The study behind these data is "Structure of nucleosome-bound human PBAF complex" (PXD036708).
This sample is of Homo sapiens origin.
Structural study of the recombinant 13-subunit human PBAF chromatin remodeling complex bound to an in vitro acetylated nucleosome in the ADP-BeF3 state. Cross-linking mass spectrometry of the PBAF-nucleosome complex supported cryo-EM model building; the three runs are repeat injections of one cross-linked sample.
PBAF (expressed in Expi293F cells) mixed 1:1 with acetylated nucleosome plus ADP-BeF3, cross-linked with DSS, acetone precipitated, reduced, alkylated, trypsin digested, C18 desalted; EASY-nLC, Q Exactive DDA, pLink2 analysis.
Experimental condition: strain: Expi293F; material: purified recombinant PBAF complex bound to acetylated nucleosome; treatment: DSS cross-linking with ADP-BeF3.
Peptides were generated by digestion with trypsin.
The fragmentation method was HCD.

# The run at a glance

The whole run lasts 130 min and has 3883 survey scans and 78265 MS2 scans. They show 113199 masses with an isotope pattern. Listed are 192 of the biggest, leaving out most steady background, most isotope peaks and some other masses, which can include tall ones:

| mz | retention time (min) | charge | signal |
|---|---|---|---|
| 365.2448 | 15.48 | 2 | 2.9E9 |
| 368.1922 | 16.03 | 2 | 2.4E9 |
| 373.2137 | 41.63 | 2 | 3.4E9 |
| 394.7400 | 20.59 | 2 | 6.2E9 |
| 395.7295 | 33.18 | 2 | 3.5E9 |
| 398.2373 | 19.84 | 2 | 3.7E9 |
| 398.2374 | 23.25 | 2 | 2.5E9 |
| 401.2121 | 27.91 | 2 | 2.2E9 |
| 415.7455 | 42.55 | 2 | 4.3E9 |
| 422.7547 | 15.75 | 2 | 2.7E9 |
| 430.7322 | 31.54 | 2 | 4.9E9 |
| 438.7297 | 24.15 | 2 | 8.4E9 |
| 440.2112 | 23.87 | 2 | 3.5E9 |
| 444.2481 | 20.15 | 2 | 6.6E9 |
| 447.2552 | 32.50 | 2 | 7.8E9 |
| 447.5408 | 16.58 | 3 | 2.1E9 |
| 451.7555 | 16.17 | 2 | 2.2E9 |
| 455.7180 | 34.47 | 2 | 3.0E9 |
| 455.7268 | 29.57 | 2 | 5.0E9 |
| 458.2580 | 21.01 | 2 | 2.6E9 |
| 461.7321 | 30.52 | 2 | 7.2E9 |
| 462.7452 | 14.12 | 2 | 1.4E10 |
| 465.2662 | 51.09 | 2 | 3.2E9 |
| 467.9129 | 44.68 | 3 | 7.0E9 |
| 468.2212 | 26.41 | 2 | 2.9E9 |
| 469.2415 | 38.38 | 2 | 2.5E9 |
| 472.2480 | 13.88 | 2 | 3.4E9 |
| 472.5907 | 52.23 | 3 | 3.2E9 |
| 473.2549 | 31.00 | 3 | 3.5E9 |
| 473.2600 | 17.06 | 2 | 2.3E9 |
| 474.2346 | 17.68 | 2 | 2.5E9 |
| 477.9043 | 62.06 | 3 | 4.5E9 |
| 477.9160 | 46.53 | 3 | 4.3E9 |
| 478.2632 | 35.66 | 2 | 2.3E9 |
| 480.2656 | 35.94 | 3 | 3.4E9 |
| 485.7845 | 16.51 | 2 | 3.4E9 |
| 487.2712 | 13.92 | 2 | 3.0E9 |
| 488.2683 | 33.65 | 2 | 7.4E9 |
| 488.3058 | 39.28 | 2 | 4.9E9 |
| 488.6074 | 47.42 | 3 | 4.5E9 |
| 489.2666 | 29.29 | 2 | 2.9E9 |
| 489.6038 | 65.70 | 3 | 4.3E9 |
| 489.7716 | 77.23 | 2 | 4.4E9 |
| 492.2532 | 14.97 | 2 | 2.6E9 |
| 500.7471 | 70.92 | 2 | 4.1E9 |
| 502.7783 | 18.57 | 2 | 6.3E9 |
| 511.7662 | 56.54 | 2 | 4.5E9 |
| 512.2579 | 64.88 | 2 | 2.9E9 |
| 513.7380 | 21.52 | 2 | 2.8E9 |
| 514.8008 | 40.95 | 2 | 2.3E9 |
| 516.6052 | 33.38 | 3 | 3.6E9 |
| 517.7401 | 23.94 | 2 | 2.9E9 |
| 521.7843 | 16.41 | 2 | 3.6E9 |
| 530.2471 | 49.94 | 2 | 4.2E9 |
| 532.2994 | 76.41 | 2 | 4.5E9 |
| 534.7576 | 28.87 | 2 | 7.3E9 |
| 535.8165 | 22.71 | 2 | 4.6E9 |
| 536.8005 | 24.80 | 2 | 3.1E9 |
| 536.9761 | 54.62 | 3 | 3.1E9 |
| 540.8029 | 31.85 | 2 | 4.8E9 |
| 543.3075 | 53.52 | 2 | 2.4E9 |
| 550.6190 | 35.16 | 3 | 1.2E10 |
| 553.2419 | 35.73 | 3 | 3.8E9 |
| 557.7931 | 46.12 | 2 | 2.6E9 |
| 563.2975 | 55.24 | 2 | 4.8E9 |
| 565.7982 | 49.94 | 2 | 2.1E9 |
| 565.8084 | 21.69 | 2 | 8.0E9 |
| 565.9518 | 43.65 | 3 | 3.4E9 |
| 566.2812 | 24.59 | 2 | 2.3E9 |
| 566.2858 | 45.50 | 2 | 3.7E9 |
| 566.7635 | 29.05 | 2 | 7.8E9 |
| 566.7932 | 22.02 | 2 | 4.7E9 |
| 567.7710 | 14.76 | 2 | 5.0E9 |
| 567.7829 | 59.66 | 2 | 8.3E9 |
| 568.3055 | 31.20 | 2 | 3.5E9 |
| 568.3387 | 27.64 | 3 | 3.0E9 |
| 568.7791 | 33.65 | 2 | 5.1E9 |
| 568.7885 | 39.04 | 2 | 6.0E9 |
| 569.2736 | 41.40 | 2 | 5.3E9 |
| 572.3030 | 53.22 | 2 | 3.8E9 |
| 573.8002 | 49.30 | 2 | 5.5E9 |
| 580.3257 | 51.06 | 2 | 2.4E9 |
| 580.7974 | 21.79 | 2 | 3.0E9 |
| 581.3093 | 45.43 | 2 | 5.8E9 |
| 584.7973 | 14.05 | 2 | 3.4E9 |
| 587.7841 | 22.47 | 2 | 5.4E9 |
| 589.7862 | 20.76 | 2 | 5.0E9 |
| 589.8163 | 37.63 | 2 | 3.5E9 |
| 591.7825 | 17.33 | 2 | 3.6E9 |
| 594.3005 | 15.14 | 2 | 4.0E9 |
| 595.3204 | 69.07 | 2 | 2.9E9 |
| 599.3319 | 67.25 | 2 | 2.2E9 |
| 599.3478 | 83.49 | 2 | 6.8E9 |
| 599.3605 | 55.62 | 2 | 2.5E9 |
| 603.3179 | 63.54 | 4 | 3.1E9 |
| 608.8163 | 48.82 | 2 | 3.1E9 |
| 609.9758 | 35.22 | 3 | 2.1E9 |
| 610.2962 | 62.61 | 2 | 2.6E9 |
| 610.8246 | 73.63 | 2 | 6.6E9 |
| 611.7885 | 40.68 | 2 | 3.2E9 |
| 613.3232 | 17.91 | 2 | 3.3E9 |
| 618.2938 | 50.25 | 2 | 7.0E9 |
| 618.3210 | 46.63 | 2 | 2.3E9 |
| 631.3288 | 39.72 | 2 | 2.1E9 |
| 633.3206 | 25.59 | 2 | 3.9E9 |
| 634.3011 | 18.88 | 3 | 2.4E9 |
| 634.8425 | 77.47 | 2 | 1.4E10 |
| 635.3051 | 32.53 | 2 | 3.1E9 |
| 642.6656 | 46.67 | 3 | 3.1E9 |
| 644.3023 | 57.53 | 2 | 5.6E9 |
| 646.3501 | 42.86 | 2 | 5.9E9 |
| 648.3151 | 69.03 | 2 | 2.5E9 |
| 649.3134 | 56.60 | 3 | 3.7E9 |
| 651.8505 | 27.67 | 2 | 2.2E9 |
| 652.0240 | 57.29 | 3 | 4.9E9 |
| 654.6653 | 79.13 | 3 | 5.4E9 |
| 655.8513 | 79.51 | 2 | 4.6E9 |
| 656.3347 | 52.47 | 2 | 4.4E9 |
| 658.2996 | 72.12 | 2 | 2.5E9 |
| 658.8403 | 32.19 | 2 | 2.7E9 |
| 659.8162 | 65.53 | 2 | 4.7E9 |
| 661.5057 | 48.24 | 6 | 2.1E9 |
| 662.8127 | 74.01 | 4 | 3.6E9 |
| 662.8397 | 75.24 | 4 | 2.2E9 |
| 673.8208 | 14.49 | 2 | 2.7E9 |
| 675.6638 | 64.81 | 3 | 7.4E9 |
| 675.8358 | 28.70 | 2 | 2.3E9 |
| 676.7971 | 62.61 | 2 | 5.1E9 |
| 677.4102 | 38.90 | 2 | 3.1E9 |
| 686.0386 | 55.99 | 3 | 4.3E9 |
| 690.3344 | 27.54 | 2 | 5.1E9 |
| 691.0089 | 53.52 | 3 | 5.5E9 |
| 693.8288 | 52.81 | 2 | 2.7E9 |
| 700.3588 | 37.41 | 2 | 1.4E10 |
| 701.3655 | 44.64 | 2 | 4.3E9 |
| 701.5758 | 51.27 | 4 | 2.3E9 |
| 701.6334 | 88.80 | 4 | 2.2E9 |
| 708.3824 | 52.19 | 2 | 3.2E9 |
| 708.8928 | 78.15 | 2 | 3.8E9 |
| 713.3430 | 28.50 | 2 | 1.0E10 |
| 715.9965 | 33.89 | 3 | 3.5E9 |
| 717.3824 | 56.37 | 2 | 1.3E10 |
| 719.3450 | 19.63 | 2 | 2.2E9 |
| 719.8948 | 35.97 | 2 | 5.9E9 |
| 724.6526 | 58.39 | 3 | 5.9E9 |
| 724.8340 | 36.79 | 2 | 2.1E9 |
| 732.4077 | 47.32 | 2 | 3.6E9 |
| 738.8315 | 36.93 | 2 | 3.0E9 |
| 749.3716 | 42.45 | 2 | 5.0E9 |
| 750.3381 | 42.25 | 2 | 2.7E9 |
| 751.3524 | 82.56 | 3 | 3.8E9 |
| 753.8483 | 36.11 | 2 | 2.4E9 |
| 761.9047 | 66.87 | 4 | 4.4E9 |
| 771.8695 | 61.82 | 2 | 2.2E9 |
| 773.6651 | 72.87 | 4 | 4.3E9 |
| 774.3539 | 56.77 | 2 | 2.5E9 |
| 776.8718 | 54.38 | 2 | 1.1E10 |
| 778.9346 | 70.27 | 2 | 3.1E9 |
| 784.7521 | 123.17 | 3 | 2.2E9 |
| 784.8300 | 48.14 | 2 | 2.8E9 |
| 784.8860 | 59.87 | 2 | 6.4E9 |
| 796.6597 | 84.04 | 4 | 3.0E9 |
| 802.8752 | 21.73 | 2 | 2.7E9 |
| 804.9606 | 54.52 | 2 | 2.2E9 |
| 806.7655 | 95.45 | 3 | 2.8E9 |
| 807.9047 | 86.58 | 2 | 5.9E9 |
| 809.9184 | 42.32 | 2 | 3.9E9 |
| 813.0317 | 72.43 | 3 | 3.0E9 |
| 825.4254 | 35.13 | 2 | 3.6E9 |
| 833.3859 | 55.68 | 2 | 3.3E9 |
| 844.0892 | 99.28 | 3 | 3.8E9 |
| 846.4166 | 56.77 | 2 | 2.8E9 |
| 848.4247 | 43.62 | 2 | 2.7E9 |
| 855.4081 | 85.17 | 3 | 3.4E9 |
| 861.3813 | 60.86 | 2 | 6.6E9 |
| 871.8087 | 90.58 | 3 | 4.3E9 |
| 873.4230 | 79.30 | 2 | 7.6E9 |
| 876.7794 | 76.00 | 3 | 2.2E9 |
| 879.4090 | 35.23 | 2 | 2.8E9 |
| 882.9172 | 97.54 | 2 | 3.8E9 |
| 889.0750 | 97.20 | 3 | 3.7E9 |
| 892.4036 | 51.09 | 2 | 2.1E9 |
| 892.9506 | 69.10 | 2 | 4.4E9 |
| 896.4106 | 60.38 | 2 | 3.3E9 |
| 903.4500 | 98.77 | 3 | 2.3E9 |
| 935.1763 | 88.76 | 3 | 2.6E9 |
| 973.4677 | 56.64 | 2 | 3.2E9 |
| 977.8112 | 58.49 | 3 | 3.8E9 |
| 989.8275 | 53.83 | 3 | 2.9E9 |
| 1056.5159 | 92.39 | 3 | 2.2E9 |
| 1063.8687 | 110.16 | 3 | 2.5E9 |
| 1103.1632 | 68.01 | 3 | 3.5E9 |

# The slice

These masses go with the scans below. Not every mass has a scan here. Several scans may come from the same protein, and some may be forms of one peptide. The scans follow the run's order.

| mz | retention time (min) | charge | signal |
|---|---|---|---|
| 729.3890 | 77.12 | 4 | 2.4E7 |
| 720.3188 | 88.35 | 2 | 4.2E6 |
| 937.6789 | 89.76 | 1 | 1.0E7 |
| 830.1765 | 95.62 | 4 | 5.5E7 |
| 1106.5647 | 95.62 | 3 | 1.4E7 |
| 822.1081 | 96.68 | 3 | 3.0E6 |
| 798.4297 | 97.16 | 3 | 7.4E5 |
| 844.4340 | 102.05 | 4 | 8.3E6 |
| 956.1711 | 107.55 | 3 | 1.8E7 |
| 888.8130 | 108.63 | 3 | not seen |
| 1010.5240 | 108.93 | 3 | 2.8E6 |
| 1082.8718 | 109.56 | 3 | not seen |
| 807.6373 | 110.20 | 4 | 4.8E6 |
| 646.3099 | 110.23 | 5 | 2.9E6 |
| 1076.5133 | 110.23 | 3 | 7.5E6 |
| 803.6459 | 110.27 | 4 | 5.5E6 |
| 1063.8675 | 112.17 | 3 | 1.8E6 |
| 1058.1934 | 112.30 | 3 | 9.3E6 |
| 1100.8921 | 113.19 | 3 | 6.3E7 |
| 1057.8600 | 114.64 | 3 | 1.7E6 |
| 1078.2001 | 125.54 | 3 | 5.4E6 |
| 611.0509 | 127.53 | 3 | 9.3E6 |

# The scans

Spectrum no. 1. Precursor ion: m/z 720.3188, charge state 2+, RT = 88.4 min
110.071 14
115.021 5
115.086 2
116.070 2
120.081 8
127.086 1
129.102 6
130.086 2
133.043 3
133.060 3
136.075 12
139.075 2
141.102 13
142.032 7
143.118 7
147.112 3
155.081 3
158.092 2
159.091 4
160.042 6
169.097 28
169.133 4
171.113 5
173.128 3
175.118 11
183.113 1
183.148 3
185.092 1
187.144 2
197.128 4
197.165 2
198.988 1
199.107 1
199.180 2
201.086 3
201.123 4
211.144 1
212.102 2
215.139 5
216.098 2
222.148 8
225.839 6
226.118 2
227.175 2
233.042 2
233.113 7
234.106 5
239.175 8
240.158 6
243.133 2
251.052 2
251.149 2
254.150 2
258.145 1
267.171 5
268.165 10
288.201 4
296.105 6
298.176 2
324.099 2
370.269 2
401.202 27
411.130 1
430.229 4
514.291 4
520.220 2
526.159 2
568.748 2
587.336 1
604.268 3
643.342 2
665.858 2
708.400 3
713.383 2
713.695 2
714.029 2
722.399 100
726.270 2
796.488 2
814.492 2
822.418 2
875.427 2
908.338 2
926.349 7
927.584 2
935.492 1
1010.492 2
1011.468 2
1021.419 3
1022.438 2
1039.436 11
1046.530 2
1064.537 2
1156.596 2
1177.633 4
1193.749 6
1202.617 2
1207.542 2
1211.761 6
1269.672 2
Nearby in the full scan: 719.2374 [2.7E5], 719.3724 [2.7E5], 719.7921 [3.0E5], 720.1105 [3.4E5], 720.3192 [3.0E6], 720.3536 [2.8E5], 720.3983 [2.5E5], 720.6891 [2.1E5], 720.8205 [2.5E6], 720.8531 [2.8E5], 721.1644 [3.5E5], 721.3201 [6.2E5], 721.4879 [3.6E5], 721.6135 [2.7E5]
Top candidate: C[Carbamidomethyl]YSDSLAEIPAVD
Conf.: confident
From: Protein polybromo-1 (PBRM1, Q86U86)
Fragment annotation:
- y2, 233.113
- y4, 401.202
- y5, 514.291
- y6, 643.342
- b2, 324.099
- b3, 411.130
- b4, 526.159
- b6, 726.270
- b8, 926.349
- b9, 1039.436
- b11, 1207.542
- b8-H2O, 908.338
- b9-H2O, 1021.419
- a1, 133.043
- a2, 296.105
- immonium Y, 136.075

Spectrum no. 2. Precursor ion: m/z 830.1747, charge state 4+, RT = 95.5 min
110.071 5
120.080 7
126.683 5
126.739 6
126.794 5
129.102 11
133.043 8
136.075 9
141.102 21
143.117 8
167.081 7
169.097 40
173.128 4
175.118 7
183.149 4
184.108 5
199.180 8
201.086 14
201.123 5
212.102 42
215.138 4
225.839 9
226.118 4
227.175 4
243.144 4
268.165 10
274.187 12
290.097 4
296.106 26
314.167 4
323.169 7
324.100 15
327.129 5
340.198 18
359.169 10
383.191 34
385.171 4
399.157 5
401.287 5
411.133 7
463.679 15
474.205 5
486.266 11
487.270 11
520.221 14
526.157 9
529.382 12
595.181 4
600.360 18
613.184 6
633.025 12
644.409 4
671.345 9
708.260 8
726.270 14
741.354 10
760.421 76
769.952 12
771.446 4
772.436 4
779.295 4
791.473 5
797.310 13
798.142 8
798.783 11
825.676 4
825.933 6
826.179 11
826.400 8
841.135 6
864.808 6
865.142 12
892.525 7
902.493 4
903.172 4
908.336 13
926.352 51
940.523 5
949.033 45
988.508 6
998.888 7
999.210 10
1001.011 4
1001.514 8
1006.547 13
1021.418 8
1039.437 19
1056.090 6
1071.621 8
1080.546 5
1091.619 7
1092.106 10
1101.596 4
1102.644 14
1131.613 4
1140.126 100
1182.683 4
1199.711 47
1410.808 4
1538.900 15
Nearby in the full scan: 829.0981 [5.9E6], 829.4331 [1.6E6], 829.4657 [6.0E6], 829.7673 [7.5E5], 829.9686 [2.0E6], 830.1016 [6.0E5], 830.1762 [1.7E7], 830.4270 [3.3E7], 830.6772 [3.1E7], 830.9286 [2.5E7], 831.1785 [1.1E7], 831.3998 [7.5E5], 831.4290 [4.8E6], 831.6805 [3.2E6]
Compared with scan 1, the neutral mass is about 1878.05 Da heavier. Recurring here: scan 1's b2, b3, b4, b6, b8 and b9.
Top candidate: C[Carbamidomethyl]YSDSLAEIPAVDPNFPNKPPLTFDIIRK
Conf.: confident
From: Protein polybromo-1 (PBRM1, Q86U86)
Fragment annotation:
- y4, 529.382
- y5, 644.409
- y6, 791.473
- y7, 892.525
- y9, 1102.644
- y10, 1199.711
- y10²⁺, 600.360
- y13, 1538.900
- y13²⁺, 769.952
- y16²⁺, 949.033
- y16³⁺, 633.025
- y17²⁺, 1006.547
- y18²⁺, 1056.090
- y20²⁺, 1140.126
- y20³⁺, 760.421
- y22³⁺, 841.135
- y23³⁺, 864.808
- y24³⁺, 902.493
- b2, 324.100
- b3, 411.133
- b4, 526.157
- b5, 613.184
- b6, 726.270
- b7, 797.310
- b8, 926.352
- b9, 1039.437
- y1-H2O, 129.102
- y10-NH3, 1182.683
- y16-NH3²⁺, 940.523
- y20-NH3²⁺, 1131.613
- b5-H2O, 595.181
- b6-H2O, 708.260
- b7-H2O, 779.295
- b8-H2O, 908.336
- b9-H2O, 1021.418
- a1, 133.043
- a2, 296.106
- precursor-H2O⁴⁺, 825.676
- PA-CO internal, 141.102
- PA internal, 169.097
- SL-CO internal, 173.128
- PN-CO internal, 184.108
- II-CO internal, 199.180
- AE internal, 201.086
- SL internal, 201.123
- PN internal, 212.102
- LT internal, 215.138
- II internal, 227.175
- NK internal, 243.144
- PAV internal, 268.165
- SDS internal, 290.097
- LAE internal, 314.167
- DPN internal, 327.129
- PNK internal, 340.198
- PNF internal, 359.169
- PAVD internal, 383.191
- immonium F, 120.080
- immonium Y, 136.075
- precursor-H2O⁴⁺ M+1, 825.933
- precursor-H2O⁴⁺ M+2, 826.179
- y23³⁺ M+1, 865.142

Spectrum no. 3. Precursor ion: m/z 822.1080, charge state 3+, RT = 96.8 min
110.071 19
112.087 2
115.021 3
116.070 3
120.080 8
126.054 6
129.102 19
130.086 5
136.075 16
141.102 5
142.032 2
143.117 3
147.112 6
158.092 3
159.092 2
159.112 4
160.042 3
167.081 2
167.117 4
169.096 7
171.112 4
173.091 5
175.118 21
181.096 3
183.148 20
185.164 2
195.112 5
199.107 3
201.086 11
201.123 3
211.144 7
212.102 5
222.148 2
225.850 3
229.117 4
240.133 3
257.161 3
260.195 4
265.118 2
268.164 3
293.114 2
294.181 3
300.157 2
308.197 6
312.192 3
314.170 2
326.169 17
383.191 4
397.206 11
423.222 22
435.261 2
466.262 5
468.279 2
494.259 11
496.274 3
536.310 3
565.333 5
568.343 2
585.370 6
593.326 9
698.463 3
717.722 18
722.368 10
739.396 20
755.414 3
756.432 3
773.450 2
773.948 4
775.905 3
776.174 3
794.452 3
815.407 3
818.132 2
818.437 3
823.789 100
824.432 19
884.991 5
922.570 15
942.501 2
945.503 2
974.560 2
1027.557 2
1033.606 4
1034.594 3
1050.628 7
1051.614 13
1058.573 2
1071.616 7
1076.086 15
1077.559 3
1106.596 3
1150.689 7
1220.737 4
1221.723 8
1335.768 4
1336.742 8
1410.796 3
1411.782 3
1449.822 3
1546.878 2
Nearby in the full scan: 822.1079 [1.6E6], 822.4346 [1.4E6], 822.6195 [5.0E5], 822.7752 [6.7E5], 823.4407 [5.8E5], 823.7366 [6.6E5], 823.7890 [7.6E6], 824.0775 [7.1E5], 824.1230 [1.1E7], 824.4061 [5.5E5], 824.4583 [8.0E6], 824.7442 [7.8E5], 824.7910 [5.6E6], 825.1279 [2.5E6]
Top candidate: AEIPAVDPNFPNKPPLTFDIIR
Conf.: probable
From: Protein polybromo-1 (PBRM1, Q86U86)
Fragment annotation:
- y1, 175.118
- y8, 974.560
- y9, 1071.616
- y9²⁺, 536.310
- y12, 1410.796
- y15²⁺, 884.991
- y16²⁺, 942.501
- y18²⁺, 1027.557
- y19²⁺, 1076.086
- y19³⁺, 717.722
- y20³⁺, 755.414
- b2, 201.086
- b3, 314.170
- y1-NH3, 158.092
- a2, 173.091
- immonium R-NH3, 112.087
- immonium F, 120.080

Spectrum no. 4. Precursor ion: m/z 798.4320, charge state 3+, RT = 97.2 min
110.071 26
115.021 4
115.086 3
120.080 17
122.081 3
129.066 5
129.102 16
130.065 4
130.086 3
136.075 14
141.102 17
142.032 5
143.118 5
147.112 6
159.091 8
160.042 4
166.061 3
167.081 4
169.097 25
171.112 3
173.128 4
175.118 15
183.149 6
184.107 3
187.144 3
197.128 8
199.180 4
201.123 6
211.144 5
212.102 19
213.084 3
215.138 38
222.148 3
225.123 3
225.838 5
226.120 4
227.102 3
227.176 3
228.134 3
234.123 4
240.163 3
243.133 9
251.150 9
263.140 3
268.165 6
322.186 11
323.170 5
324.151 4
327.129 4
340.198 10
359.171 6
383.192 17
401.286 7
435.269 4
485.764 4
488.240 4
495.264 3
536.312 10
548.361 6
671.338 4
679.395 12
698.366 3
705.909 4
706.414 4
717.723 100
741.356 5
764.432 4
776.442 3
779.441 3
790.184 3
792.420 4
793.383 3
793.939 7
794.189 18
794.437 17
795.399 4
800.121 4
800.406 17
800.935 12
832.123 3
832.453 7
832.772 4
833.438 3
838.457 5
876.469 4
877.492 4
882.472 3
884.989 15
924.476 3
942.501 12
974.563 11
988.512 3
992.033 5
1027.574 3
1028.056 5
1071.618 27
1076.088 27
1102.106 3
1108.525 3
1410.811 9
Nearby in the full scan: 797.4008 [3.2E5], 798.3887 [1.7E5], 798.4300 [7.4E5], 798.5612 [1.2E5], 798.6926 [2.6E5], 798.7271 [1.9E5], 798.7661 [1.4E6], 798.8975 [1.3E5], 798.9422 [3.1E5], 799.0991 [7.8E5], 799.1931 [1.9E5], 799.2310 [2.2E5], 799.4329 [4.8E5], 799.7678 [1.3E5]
Against scan 3, this peptide measures about 71.03 Da lighter. Recurring here: scan 3's y8, y9, y9²⁺, y12, y15²⁺, y16²⁺, y19²⁺ and y19³⁺. Shifted by that mass, divided by the ion's charge: scan 3's y18²⁺ to 992.033 (y17²⁺ here).
Top candidate: EIPAVDPNFPNKPPLTFDIIR
Conf.: confident
From: Protein polybromo-1 (PBRM1, Q86U86)
Fragment annotation:
- y1, 175.118
- y3, 401.286
- y6, 764.432
- y8, 974.563
- y9, 1071.618
- y9²⁺, 536.312
- y12, 1410.811
- y12²⁺, 705.909
- y13²⁺, 779.441
- y15²⁺, 884.989
- y16²⁺, 942.501
- y17²⁺, 992.033
- y19²⁺, 1076.088
- y19³⁺, 717.723
- b2, 243.133
- y15-NH3²⁺, 876.469
- b2-H2O, 225.123
- a2, 215.138
- precursor-H2O³⁺, 792.420
- PAV internal, 268.165
- DPN internal, 327.129
- PNK internal, 340.198
- PNF internal, 359.171
- PAVD internal, 383.192
- PPLTFD internal, 671.338
- immonium F, 120.080
- y12²⁺ M+1, 706.414

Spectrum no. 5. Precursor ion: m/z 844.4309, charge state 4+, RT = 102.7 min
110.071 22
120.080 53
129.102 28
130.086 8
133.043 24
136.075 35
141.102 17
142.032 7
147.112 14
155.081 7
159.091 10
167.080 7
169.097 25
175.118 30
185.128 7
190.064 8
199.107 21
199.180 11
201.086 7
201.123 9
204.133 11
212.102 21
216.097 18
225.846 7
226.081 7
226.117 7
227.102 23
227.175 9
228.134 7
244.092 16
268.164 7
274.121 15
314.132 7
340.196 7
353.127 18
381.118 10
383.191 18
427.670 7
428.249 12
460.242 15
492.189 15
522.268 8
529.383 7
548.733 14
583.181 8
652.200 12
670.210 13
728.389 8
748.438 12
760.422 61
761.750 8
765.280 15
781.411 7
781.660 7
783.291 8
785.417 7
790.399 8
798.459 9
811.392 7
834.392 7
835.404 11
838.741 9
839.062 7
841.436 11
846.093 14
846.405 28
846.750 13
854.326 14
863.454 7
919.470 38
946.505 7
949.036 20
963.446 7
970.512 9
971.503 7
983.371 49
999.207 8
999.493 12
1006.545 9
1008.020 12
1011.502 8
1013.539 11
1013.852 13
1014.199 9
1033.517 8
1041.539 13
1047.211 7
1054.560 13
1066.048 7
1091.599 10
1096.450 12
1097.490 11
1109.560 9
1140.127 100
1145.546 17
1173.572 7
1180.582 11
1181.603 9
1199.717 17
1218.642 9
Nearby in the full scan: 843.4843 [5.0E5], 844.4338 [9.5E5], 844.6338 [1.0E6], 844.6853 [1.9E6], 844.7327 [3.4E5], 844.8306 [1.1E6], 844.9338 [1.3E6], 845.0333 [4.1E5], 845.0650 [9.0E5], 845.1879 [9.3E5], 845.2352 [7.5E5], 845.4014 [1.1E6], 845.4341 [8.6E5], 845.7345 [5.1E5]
Top candidate: [Carbamidomethyl]-C[Carbamidomethyl]YSDSLAEIPAVDPNFPNKPPLTFDIIRK
Conf.: unlikely
From: Protein polybromo-1 (PBRM1, Q86U86), if the peptide is right
Fragment annotation:
- y1, 147.112
- y4, 529.383
- y10, 1199.717
- y16²⁺, 949.036
- y17²⁺, 1006.545
- y19²⁺, 1091.599
- y20²⁺, 1140.127
- y20³⁺, 760.422
- b2, 381.118
- b4, 583.181
- b5, 670.210
- b6, 783.291
- b7, 854.326
- b8, 983.371
- b9, 1096.450
- y1-H2O, 129.102
- y1-NH3, 130.086
- b5-H2O, 652.200
- b6-H2O, 765.280
- a1, 190.064
- a2, 353.127
- PAV internal, 268.164
- PNK internal, 340.196
- PAVD internal, 383.191
- immonium F, 120.080
- immonium C(cam), 133.043
- immonium Y, 136.075

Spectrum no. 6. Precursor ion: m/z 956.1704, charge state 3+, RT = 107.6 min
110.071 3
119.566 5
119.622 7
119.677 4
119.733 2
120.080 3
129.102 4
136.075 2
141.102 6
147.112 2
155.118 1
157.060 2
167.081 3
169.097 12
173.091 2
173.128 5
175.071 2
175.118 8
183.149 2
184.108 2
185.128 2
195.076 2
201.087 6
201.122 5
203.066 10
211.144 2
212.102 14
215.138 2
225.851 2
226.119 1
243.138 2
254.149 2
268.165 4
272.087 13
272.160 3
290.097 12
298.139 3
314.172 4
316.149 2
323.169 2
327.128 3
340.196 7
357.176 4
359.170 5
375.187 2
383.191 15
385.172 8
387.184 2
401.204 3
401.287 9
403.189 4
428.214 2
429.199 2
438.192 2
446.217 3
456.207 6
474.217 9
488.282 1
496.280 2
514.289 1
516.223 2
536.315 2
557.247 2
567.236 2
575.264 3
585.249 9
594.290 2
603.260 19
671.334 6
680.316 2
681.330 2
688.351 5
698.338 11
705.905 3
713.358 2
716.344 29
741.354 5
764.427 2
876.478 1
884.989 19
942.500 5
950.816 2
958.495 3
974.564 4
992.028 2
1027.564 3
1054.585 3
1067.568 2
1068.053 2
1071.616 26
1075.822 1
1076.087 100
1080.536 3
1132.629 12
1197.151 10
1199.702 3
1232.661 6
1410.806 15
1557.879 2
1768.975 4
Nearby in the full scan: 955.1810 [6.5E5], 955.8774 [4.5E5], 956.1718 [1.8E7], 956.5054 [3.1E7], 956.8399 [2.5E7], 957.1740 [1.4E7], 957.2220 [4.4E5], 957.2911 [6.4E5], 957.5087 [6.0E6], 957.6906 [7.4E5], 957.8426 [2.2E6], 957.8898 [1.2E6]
Against scan 3, this peptide measures about 402.19 Da heavier. The peaks in common include that scan's y8, y9, y9²⁺, y12, y15²⁺, y16²⁺, y18²⁺ and y19²⁺. Shifted by that mass: that scan's b2 to 603.260 (b6 here), b3 to 716.344 (b7 here).
Top candidate: SDSLAEIPAVDPNFPNKPPLTFDIIR
Conf.: confident
From: Protein polybromo-1 (PBRM1, Q86U86)
Fragment annotation:
- y1, 175.118
- y3, 401.287
- y6, 764.427
- y8, 974.564
- y9, 1071.616
- y9²⁺, 536.315
- y10, 1199.702
- y12, 1410.806
- y12²⁺, 705.905
- y13, 1557.879
- y15, 1768.975
- y15²⁺, 884.989
- y16²⁺, 942.500
- y17²⁺, 992.028
- y18²⁺, 1027.564
- y19²⁺, 1076.087
- y20²⁺, 1132.629
- y21²⁺, 1197.151
- y22²⁺, 1232.661
- b2, 203.066
- b3, 290.097
- b5, 474.217
- b6, 603.260
- b7, 716.344
- y9-NH3, 1054.585
- y15-NH3²⁺, 876.478
- y19-NH3²⁺, 1067.568
- b3-H2O, 272.087
- b4-H2O, 385.172
- b5-H2O, 456.207
- b6-H2O, 585.249
- b7-H2O, 698.338
- a2, 175.071
- a6, 575.264
- a7, 688.351
- PA-CO internal, 141.102
- PA internal, 169.097
- AE-CO internal, 173.091
- SL-CO internal, 173.128
- IP-CO internal, 183.149
- PN-CO internal, 184.108
- LA internal, 185.128
- AE internal, 201.087
- SL internal, 201.122
- IP internal, 211.144
- PN internal, 212.102
- LT internal, 215.138
- SLA-H2O internal, 254.149
- PAV internal, 268.165
- SLA internal, 272.160
- DSL-H2O internal, 298.139
- LAE internal, 314.172
- DSL internal, 316.149
- DPN internal, 327.128
- PNK internal, 340.196
- PNF internal, 359.170
- PAVD internal, 383.191
- DSLA internal, 387.184
- SLAE internal, 401.204
- PAVDPN internal, 594.290
- PPLTFD internal, 671.334
- immonium F, 120.080

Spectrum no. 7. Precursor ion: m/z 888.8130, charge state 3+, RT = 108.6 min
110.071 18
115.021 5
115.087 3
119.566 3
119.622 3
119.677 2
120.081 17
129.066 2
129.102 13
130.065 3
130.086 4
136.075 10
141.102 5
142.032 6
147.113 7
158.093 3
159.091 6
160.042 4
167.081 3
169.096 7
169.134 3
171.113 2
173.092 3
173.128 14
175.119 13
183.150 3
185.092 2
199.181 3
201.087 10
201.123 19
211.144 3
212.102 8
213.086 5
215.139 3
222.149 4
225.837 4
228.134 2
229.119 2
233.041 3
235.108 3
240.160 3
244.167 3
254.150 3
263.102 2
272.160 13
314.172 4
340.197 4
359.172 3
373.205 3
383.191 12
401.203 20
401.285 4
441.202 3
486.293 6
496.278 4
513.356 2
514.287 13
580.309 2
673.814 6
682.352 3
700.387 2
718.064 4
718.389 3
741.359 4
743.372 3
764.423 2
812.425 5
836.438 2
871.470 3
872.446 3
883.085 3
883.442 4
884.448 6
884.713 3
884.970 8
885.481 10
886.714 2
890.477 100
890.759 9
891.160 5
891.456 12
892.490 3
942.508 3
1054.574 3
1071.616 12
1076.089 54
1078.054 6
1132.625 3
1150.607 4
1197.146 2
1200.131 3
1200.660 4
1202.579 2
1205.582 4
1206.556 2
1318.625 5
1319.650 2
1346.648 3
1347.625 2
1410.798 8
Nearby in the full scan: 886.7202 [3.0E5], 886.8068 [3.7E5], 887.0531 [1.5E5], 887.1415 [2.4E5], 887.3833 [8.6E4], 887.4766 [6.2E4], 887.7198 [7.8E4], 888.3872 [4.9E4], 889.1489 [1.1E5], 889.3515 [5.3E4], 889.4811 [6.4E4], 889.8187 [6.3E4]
Against scan 3, this peptide measures about 200.12 Da heavier. Shared peaks include that scan's y1, y9, y12, y16²⁺ and y19²⁺. Shifted by that mass: scan 3's b2 to 401.203 (b4 here), b3 to 514.287 (b5 here).
Top candidate: SLAEIPAVDPNFPNKPPLTFDIIR
Conf.: probable
From: Protein polybromo-1 (PBRM1, Q86U86)
Fragment annotation:
- y1, 175.119
- y3, 401.285
- y6, 764.423
- y9, 1071.616
- y12, 1410.798
- y16²⁺, 942.508
- y19²⁺, 1076.089
- y20²⁺, 1132.625
- y21²⁺, 1197.146
- b2, 201.123
- b3, 272.160
- b4, 401.203
- b5, 514.287
- y1-NH3, 158.093
- b3-H2O, 254.150
- b4-H2O, 383.191
- b5-H2O, 496.278
- a2, 173.128
- a3, 244.167
- a4, 373.205
- a5, 486.293
- LAE internal, 314.172
- PNK internal, 340.197
- PNF internal, 359.172
- immonium F, 120.081

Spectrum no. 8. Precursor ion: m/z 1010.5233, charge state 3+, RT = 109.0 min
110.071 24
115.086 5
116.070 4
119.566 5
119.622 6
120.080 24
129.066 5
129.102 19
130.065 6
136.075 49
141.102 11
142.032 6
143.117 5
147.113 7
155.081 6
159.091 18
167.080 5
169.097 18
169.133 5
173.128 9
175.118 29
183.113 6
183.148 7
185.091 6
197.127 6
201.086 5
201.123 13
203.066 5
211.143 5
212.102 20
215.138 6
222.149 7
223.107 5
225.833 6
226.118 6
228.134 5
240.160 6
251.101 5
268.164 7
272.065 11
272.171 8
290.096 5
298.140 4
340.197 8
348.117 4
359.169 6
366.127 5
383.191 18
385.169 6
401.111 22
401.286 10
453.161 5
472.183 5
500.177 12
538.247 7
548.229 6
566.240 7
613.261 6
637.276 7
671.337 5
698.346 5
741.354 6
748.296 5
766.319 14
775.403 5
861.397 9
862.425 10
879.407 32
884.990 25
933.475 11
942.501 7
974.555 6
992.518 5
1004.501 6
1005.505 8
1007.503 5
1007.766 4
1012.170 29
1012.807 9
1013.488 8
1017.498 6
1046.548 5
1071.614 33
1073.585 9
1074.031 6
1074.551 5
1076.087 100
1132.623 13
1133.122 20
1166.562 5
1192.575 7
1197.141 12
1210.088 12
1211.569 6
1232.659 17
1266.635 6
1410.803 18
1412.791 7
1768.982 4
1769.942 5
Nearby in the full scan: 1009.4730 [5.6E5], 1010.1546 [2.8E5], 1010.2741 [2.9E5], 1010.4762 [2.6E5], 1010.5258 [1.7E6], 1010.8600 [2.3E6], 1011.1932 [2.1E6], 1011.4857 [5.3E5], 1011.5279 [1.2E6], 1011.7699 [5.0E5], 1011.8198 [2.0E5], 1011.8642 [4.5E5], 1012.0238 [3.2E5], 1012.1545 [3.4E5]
Against scan 6, this peptide measures about 163.06 Da heavier. The peaks in common include that scan's y12, y15, y15²⁺, y16²⁺, y19²⁺, y20²⁺, y21²⁺ and y22²⁺. Shifted by that mass: scan 6's b2 to 366.127 (b3 here), b3 to 453.161 (b4 here), b5 to 637.276 (b6 here), b6 to 766.319 (b7 here), b7 to 879.407 (b8 here).
Top candidate: YSDSLAEIPAVDPNFPNKPPLTFDIIR
Conf.: confident
From: Protein polybromo-1 (PBRM1, Q86U86)
Fragment annotation:
- y1, 175.118
- y3, 401.286
- y8, 974.555
- y9, 1071.614
- y12, 1410.803
- y15, 1768.982
- y15²⁺, 884.990
- y16²⁺, 942.501
- y19²⁺, 1076.087
- y20²⁺, 1132.623
- y21²⁺, 1197.141
- y22²⁺, 1232.659
- b2, 251.101
- b3, 366.127
- b4, 453.161
- b5, 566.240
- b6, 637.276
- b7, 766.319
- b8, 879.407
- b3-H2O, 348.117
- b5-H2O, 548.229
- b8-H2O, 861.397
- a2, 223.107
- a5, 538.247
- precursor-H2O³⁺, 1004.501
- PA-CO internal, 141.102
- PA internal, 169.097
- SL-CO internal, 173.128
- SL-H2O internal, 183.113
- IP-CO internal, 183.148
- LT-H2O internal, 197.127
- AE internal, 201.086
- SL internal, 201.123
- SD internal, 203.066
- IP internal, 211.143
- PN internal, 212.102
- LT internal, 215.138
- PAV internal, 268.164
- SDS internal, 290.096
- PNK internal, 340.197
- PNF internal, 359.169
- PAVD internal, 383.191
- PPLTFD internal, 671.337
- immonium F, 120.080
- immonium Y, 136.075
- y20²⁺ M+1, 1133.122

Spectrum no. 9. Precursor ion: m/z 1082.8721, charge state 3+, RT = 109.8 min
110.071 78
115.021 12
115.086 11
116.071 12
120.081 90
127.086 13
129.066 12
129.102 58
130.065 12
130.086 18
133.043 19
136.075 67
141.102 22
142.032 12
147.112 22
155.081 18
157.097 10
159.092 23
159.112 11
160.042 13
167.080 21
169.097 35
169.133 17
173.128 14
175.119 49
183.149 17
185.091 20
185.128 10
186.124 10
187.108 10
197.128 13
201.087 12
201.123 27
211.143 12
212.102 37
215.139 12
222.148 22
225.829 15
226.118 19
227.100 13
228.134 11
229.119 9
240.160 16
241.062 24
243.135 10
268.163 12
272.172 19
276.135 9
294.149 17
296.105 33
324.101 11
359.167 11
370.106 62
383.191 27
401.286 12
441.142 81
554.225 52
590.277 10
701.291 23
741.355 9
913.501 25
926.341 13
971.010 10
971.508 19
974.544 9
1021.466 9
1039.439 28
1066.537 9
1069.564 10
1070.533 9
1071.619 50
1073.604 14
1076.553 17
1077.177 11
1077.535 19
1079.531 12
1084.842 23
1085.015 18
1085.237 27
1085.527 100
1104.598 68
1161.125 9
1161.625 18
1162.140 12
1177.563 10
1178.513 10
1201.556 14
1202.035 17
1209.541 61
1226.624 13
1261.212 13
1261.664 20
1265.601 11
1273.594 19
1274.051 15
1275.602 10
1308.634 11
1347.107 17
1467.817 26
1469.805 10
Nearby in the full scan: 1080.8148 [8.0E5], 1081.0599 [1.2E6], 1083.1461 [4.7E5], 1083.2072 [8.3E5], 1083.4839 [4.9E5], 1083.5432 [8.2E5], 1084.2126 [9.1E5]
Top candidate: C[Carbamidomethyl]YSDSLAEIPAVDPNFPNK[Carbamidomethyl]PPLTFDIIR
Conf.: possible
From: Protein polybromo-1 (PBRM1, Q86U86), if the peptide is right
Fragment annotation:
- y1, 175.119
- y3, 401.286
- y9, 1071.619
- y12, 1467.817
- y15²⁺, 913.501
- y16²⁺, 971.010
- y19²⁺, 1104.598
- y20²⁺, 1161.125
- b2, 324.101
- b9, 1039.439
- a1, 133.043
- a2, 296.105
- PAV internal, 268.163
- PAVD internal, 383.191
- immonium F, 120.081
- immonium Y, 136.075
- y16²⁺ M+1, 971.508
- y20²⁺ M+1, 1161.625

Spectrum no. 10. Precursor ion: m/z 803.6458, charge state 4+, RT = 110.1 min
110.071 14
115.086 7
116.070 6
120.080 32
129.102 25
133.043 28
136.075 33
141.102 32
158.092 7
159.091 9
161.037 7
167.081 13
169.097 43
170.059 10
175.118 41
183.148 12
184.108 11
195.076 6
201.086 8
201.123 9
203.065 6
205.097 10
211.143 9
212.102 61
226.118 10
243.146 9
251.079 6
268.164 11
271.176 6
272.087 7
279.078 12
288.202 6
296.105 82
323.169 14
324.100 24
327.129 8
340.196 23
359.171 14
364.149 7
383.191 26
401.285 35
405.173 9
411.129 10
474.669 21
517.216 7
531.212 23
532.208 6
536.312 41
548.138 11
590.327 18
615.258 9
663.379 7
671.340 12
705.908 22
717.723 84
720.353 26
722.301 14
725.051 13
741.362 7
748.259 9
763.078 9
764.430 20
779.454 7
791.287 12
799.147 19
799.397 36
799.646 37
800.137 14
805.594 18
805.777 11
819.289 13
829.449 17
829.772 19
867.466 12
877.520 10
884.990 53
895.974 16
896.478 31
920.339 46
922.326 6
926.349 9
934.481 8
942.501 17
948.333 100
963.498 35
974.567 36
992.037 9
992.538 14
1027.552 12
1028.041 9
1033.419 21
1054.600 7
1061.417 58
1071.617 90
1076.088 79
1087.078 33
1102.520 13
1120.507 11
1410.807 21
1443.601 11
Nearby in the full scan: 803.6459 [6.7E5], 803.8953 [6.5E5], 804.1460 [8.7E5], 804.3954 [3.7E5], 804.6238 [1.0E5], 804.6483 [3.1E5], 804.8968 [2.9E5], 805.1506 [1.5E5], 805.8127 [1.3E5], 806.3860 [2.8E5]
Relative to scan 8, this peptide measures about 182.01 Da heavier. Recurring here: scan 8's y1, y3, y8, y9, y12, y15²⁺, y16²⁺ and y19²⁺. Moved by the same mass: that scan's b3 to 548.138 (b4 here), b5 to 748.259 (b6 here), b6 to 819.289 (b7 here), b7 to 948.333 (b8 here), b8 to 1061.417 (b9 here).
Top candidate: C[Carbamidomethyl]YSDSLAEIPAVDPNFPNKPPLTFDIIR with a sodium ion in place of a proton (+21.982 Da) (unlocalised)
Conf.: probable
From: Protein polybromo-1 (PBRM1, Q86U86)
Fragment annotation:
- y1, 175.118
- y2, 288.202
- y3, 401.285
- y5, 663.379
- y6, 764.430
- y7, 877.520
- y8, 974.567
- y9, 1071.617
- y9²⁺, 536.312
- y12, 1410.807
- y12²⁺, 705.908
- y15²⁺, 884.990
- y15³⁺, 590.327
- y16²⁺, 942.501
- y17²⁺, 992.037
- y18²⁺, 1027.552
- y19²⁺, 1076.088
- y19³⁺, 717.723
- y25³⁺, 934.481
- y26³⁺, 963.498
- b2, 324.100
- b3, 411.129
- b4, 548.138
- b6, 748.259
- b7, 819.289
- b8, 948.333
- b9, 1061.417
- b13, 1443.601
- y1-NH3, 158.092
- y2-NH3, 271.176
- y9-NH3, 1054.600
- a1, 133.043
- a2, 296.105
- a8, 920.339
- a9, 1033.419
- precursor-H2O⁴⁺, 799.147
- precursor-NH3⁴⁺, 799.397
- PA-CO internal, 141.102
- PA internal, 169.097
- IP-CO internal, 183.148
- PN-CO internal, 184.108
- AE internal, 201.086
- SL internal, 201.123
- IP internal, 211.143
- PN internal, 212.102
- NK internal, 243.146
- PAV internal, 268.164
- DPN internal, 327.129
- PNK internal, 340.196
- PNF internal, 359.171
- TFD internal, 364.149
- PAVD internal, 383.191
- PPLTFD internal, 671.340
- immonium F, 120.080
- immonium Y, 136.075
- precursor-NH3⁴⁺ M+1, 799.646
- y17²⁺ M+1, 992.538

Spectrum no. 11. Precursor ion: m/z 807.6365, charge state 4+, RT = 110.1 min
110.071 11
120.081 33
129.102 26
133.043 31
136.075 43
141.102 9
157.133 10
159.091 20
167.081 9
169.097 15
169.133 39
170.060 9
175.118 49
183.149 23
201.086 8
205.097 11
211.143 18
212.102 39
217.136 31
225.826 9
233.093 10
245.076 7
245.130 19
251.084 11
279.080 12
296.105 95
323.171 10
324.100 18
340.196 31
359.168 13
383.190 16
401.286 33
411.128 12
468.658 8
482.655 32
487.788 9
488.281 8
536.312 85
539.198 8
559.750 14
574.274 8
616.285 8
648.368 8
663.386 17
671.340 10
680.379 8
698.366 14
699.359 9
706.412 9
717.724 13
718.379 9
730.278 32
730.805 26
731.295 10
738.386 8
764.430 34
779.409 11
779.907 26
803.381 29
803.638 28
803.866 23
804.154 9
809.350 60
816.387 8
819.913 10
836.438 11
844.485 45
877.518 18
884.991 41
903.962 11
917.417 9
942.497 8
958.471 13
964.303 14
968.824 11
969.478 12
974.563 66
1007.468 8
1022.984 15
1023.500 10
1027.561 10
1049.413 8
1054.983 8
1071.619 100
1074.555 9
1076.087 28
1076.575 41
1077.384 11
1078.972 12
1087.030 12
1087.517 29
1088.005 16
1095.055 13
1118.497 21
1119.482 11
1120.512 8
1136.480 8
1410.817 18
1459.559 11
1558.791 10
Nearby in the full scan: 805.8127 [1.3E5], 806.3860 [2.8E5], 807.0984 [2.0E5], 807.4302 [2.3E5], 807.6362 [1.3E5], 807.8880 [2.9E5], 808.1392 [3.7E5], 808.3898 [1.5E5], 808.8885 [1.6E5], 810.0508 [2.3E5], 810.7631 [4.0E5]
Relative to scan 10, this peptide measures about 15.96 Da heavier. The peaks in common include scan 10's y9, y9²⁺, y12, y15²⁺, y16²⁺, y18²⁺, y19²⁺ and y19³⁺. Shifted by that mass, divided by the ion's charge: scan 10's b8 to 964.303, b9 to 1077.384, b13 to 1459.559, y26³⁺ to 968.824.
Top candidate: C[Carbamidomethyl]YSDSLAEIPAVDPNFPNKPPLTFDIIR plus a calcium ion in place of two protons (+37.947 Da), site not determined
Conf.: probable
From: Protein polybromo-1 (PBRM1, Q86U86)
Fragment annotation:
- y1, 175.118
- y3, 401.286
- y5, 663.386
- y6, 764.430
- y7, 877.518
- y8, 974.563
- y8²⁺, 487.788
- y9, 1071.619
- y9²⁺, 536.312
- y12, 1410.817
- y15²⁺, 884.991
- y16²⁺, 942.497
- y18²⁺, 1027.561
- y19²⁺, 1076.087
- y19³⁺, 717.724
- y26³⁺, 968.824
- b2, 324.100
- b3, 411.128
- b8, 964.303
- b9, 1077.384
- b13, 1459.559
- b19²⁺, 1078.972
- y11-H2O²⁺, 648.368
- b20-H2O²⁺, 1118.497
- a1, 133.043
- a2, 296.105
- precursor-NH3⁴⁺, 803.381
- PA-CO internal, 141.102
- PA internal, 169.097
- IP-CO internal, 183.149
- AE internal, 201.086
- IP internal, 211.143
- PN internal, 212.102
- FP internal, 245.130
- PNK internal, 340.196
- PNF internal, 359.168
- PAVD internal, 383.190
- PPLTFD internal, 671.340
- PNFPNK internal, 698.366
- immonium F, 120.081
- immonium Y, 136.075
- precursor-NH3⁴⁺ M+1, 803.638

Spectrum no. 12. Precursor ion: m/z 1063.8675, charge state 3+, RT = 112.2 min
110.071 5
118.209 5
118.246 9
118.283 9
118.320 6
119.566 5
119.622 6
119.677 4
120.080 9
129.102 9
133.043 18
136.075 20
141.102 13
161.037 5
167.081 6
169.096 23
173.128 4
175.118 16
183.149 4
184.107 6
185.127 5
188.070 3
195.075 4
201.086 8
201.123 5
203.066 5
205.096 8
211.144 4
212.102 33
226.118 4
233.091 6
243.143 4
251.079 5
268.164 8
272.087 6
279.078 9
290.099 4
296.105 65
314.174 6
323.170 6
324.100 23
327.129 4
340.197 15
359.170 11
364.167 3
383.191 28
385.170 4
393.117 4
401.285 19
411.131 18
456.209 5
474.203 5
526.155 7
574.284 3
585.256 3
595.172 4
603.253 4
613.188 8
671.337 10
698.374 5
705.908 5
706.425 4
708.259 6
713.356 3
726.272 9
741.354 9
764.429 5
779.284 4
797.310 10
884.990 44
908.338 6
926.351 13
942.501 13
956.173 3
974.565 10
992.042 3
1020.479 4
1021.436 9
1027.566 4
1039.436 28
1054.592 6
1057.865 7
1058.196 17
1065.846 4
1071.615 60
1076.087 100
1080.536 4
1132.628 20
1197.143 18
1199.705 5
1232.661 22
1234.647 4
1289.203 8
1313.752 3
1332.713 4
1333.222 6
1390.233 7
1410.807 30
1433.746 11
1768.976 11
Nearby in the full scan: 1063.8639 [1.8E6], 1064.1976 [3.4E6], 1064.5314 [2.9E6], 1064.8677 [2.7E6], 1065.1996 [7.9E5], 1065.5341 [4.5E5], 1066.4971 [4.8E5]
Against scan 10, the neutral mass is about 21.97 Da lighter. The peaks in common include scan 10's y8, y9, y12, y12²⁺, y15²⁺, y16²⁺, y17²⁺ and y19²⁺. Shifted by that mass: scan 10's b4 to 526.155, b6 to 726.272, b7 to 797.310, b8 to 926.351, b9 to 1039.436.
Top candidate: C[Carbamidomethyl]YSDSLAEIPAVDPNFPNKPPLTFDIIR
Conf.: confident
From: Protein polybromo-1 (PBRM1, Q86U86)
Fragment annotation:
- y1, 175.118
- y3, 401.285
- y6, 764.429
- y8, 974.565
- y9, 1071.615
- y10, 1199.705
- y11, 1313.752
- y12, 1410.807
- y12²⁺, 705.908
- y15, 1768.976
- y15²⁺, 884.990
- y16²⁺, 942.501
- y17²⁺, 992.042
- y19²⁺, 1076.087
- y20²⁺, 1132.628
- y21²⁺, 1197.143
- y22²⁺, 1232.661
- y23²⁺, 1289.203
- y24²⁺, 1332.713
- y25²⁺, 1390.233
- y26²⁺, 1433.746
- y26³⁺, 956.173
- b2, 324.100
- b3, 411.131
- b4, 526.155
- b5, 613.188
- b6, 726.272
- b7, 797.310
- b8, 926.351
- b9, 1039.436
- y9-NH3, 1054.592
- b3-H2O, 393.117
- b6-H2O, 708.259
- b8-H2O, 908.338
- b9-H2O, 1021.436
- a1, 133.043
- a2, 296.105
- precursor-H2O³⁺, 1057.865
- precursor-NH3³⁺, 1058.196
- PA-CO internal, 141.102
- PA internal, 169.096
- SL-CO internal, 173.128
- IP-CO internal, 183.149
- PN-CO internal, 184.107
- LA internal, 185.127
- AE internal, 201.086
- SL internal, 201.123
- SD internal, 203.066
- IP internal, 211.144
- PN internal, 212.102
- NK internal, 243.143
- PAV internal, 268.164
- SDS-H2O internal, 272.087
- SDS internal, 290.099
- DPN internal, 327.129
- PNK internal, 340.197
- PNF internal, 359.170
- PAVD internal, 383.191
- PLTFD internal, 574.284
- PPLTFD internal, 671.337
- immonium F, 120.080
- immonium Y, 136.075
- y24²⁺ M+1, 1333.222

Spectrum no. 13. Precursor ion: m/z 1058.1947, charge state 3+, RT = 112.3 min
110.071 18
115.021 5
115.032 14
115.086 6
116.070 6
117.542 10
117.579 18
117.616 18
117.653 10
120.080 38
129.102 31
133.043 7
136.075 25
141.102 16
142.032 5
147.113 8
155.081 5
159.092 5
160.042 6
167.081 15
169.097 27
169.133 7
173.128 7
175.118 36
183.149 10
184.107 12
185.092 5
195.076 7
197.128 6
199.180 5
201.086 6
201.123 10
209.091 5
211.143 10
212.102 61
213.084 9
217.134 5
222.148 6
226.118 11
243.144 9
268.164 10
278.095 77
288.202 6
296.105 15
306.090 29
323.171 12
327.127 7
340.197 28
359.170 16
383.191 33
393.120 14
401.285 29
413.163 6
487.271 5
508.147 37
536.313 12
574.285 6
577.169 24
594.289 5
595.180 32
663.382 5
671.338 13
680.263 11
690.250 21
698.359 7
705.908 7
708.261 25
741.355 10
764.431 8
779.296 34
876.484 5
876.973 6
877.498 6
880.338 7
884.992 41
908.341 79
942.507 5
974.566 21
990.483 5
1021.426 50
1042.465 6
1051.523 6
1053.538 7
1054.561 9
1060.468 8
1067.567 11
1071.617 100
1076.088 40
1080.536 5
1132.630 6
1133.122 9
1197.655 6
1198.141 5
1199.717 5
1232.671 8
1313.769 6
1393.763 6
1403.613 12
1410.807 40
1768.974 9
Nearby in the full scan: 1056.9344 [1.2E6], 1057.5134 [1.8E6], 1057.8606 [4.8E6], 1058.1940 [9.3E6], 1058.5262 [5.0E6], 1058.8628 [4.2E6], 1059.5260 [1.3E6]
Top candidate: no confident match

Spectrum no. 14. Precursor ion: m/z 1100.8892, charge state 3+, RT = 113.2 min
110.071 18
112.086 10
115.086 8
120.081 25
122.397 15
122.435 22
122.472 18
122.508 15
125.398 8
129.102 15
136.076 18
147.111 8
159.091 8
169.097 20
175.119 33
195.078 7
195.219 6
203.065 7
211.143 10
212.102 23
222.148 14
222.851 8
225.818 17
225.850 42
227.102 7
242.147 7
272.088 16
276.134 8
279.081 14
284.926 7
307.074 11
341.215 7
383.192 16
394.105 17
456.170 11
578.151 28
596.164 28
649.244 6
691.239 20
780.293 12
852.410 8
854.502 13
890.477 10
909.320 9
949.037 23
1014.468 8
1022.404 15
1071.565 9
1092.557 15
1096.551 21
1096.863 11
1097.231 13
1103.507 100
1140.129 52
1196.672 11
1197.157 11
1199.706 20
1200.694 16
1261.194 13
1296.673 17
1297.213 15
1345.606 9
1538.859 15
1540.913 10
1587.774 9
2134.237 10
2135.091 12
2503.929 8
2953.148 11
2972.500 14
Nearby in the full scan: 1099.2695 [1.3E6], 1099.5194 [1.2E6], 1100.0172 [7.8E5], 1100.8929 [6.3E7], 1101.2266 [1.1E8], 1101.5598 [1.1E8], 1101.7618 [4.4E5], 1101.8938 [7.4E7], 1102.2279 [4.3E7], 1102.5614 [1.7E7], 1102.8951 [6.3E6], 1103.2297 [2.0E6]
Top candidate: C[Pyro-carbamidomethyl]YSDSLAEIPAVDPNFPNKPPLTFDIIRK
Conf.: possible
From: Protein polybromo-1 (PBRM1, Q86U86), if the peptide is right
Fragment annotation:
- y1, 147.111
- y10, 1199.706
- y16²⁺, 949.037
- y20²⁺, 1140.129
- y21²⁺, 1196.672
- y22²⁺, 1261.194
- b2, 307.074
- b3, 394.105
- b5, 596.164
- b7, 780.293
- b8, 909.320
- b9, 1022.404
- y1-H2O, 129.102
- b5-H2O, 578.151
- b6-H2O, 691.239
- a2, 279.081
- PAVD internal, 383.192
- immonium R-NH3, 112.086
- immonium F, 120.081
- immonium Y, 136.076

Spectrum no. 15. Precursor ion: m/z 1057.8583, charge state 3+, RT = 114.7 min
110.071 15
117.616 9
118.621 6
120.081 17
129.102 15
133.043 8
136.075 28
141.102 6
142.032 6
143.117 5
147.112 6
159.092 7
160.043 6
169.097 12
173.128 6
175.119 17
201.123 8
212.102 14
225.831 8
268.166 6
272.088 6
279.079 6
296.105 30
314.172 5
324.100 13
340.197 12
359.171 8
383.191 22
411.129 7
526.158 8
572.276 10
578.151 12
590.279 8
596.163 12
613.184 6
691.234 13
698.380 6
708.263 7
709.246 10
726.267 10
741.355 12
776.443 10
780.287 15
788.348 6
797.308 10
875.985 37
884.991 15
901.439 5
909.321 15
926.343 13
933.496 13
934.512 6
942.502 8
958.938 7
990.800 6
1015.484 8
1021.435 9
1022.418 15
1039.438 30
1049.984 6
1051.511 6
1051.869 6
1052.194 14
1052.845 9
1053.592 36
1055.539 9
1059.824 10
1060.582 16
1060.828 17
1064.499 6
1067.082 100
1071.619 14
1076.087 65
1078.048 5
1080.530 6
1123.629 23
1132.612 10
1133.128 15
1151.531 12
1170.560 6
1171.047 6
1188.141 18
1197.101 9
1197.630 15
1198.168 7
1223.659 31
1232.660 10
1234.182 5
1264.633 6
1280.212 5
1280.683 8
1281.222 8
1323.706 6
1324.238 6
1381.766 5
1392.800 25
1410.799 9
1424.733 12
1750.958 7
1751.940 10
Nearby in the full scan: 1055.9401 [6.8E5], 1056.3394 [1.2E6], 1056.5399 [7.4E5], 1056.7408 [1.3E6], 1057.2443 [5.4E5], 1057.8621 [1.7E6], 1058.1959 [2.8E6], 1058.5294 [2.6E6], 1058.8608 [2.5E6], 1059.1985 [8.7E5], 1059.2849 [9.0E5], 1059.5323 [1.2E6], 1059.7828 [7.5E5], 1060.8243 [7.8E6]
Top candidate: unassigned

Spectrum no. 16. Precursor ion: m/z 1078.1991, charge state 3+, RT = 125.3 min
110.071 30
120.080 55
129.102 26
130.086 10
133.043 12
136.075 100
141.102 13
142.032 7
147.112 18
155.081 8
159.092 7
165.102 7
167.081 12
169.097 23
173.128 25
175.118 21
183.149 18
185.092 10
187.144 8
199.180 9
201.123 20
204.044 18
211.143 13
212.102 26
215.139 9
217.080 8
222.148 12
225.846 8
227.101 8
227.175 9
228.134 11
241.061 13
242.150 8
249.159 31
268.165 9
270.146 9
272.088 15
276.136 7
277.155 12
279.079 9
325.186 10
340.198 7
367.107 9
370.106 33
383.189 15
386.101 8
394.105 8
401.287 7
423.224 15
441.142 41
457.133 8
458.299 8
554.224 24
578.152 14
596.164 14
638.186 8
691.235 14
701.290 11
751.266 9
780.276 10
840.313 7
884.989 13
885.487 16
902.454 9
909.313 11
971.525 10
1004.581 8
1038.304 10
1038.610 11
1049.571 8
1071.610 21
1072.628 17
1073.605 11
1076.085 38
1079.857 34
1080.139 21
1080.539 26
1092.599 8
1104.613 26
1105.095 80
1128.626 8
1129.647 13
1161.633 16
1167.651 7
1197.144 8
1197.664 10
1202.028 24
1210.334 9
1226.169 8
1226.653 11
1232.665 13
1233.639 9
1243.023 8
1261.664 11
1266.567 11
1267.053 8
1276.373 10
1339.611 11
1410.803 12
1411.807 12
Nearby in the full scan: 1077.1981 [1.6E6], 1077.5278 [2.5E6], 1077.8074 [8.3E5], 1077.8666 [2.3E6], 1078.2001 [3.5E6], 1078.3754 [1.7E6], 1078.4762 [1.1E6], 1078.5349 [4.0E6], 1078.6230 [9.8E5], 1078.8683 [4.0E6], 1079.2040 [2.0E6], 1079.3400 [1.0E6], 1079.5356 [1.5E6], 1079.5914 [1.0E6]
Top candidate: [Carbamyl]-C[Carbamidomethyl]YSDSLAEIPAVDPNFPNKPPLTFDIIR
Conf.: possible
From: Protein polybromo-1 (PBRM1, Q86U86), if the peptide is right
Fragment annotation:
- y1, 175.118
- y3, 401.287
- y9, 1071.610
- y12, 1410.803
- y15²⁺, 884.989
- y19²⁺, 1076.085
- y21²⁺, 1197.144
- y22²⁺, 1232.665
- b1, 204.044
- b2, 367.107
- b7, 840.313
- b5-H2O, 638.186
- b6-H2O, 751.266
- PAV internal, 268.165
- PNK internal, 340.198
- PAVD internal, 383.189
- immonium F, 120.080
- immonium C(cam), 133.043
- immonium Y, 136.075
- y15²⁺ M+1, 885.487
- y12 M+1, 1411.807

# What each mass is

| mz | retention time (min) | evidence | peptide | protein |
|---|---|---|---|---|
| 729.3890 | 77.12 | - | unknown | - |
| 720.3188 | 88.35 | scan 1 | C[Carbamidomethyl]YSDSLAEIPAVD | PBRM1 |
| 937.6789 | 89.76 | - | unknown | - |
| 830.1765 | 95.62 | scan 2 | C[Carbamidomethyl]YSDSLAEIPAVDPNFPNKPPLTFDIIRK | PBRM1 |
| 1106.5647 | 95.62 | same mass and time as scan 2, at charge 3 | C[Carbamidomethyl]YSDSLAEIPAVDPNFPNKPPLTFDIIRK | PBRM1 |
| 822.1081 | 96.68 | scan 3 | AEIPAVDPNFPNKPPLTFDIIR | PBRM1 |
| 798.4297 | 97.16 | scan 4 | EIPAVDPNFPNKPPLTFDIIR | PBRM1 |
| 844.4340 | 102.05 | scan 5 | [Carbamidomethyl]-C[Carbamidomethyl]YSDSLAEIPAVDPNFPNKPPLTFDIIRK (only a guess) | PBRM1, if the peptide is right |
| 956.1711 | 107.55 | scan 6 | SDSLAEIPAVDPNFPNKPPLTFDIIR | PBRM1 |
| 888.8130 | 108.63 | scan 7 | SLAEIPAVDPNFPNKPPLTFDIIR | PBRM1 |
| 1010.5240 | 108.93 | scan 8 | YSDSLAEIPAVDPNFPNKPPLTFDIIR | PBRM1 |
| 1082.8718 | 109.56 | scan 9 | C[Carbamidomethyl]YSDSLAEIPAVDPNFPNK[Carbamidomethyl]PPLTFDIIR (only a guess) | PBRM1, if the peptide is right |
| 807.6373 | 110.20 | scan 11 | C[Carbamidomethyl]YSDSLAEIPAVDPNFPNKPPLTFDIIR, carrying a calcium ion in place of two protons (+37.947 Da) at an undetermined site | PBRM1 |
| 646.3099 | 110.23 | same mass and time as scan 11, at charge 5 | C[Carbamidomethyl]YSDSLAEIPAVDPNFPNKPPLTFDIIR, carrying a calcium ion in place of two protons (+37.947 Da) at an undetermined site | PBRM1 |
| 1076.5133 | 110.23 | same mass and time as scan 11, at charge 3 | C[Carbamidomethyl]YSDSLAEIPAVDPNFPNKPPLTFDIIR, carrying a calcium ion in place of two protons (+37.947 Da) at an undetermined site | PBRM1 |
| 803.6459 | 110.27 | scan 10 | C[Carbamidomethyl]YSDSLAEIPAVDPNFPNKPPLTFDIIR + a sodium ion in place of a proton (+21.982 Da) (site open) | PBRM1 |
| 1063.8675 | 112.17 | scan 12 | C[Carbamidomethyl]YSDSLAEIPAVDPNFPNKPPLTFDIIR | PBRM1 |
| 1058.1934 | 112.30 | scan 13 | unknown | - |
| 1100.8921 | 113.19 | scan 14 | C[Pyro-carbamidomethyl]YSDSLAEIPAVDPNFPNKPPLTFDIIRK (only a guess) | PBRM1, if the peptide is right |
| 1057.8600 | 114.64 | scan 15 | unknown | - |
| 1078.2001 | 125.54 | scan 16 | [Carbamyl]-C[Carbamidomethyl]YSDSLAEIPAVDPNFPNKPPLTFDIIR (only a guess) | PBRM1, if the peptide is right |
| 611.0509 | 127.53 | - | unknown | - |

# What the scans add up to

- Scans 1, 2, 3, 4, 6, 7, 8, 10, 11 and 12: 8 peptides of Protein polybromo-1 (PBRM1, Q86U86). These scans cover residues 799-827 of its 1689 residues. Scans 5, 9, 14 and 16 may belong here too.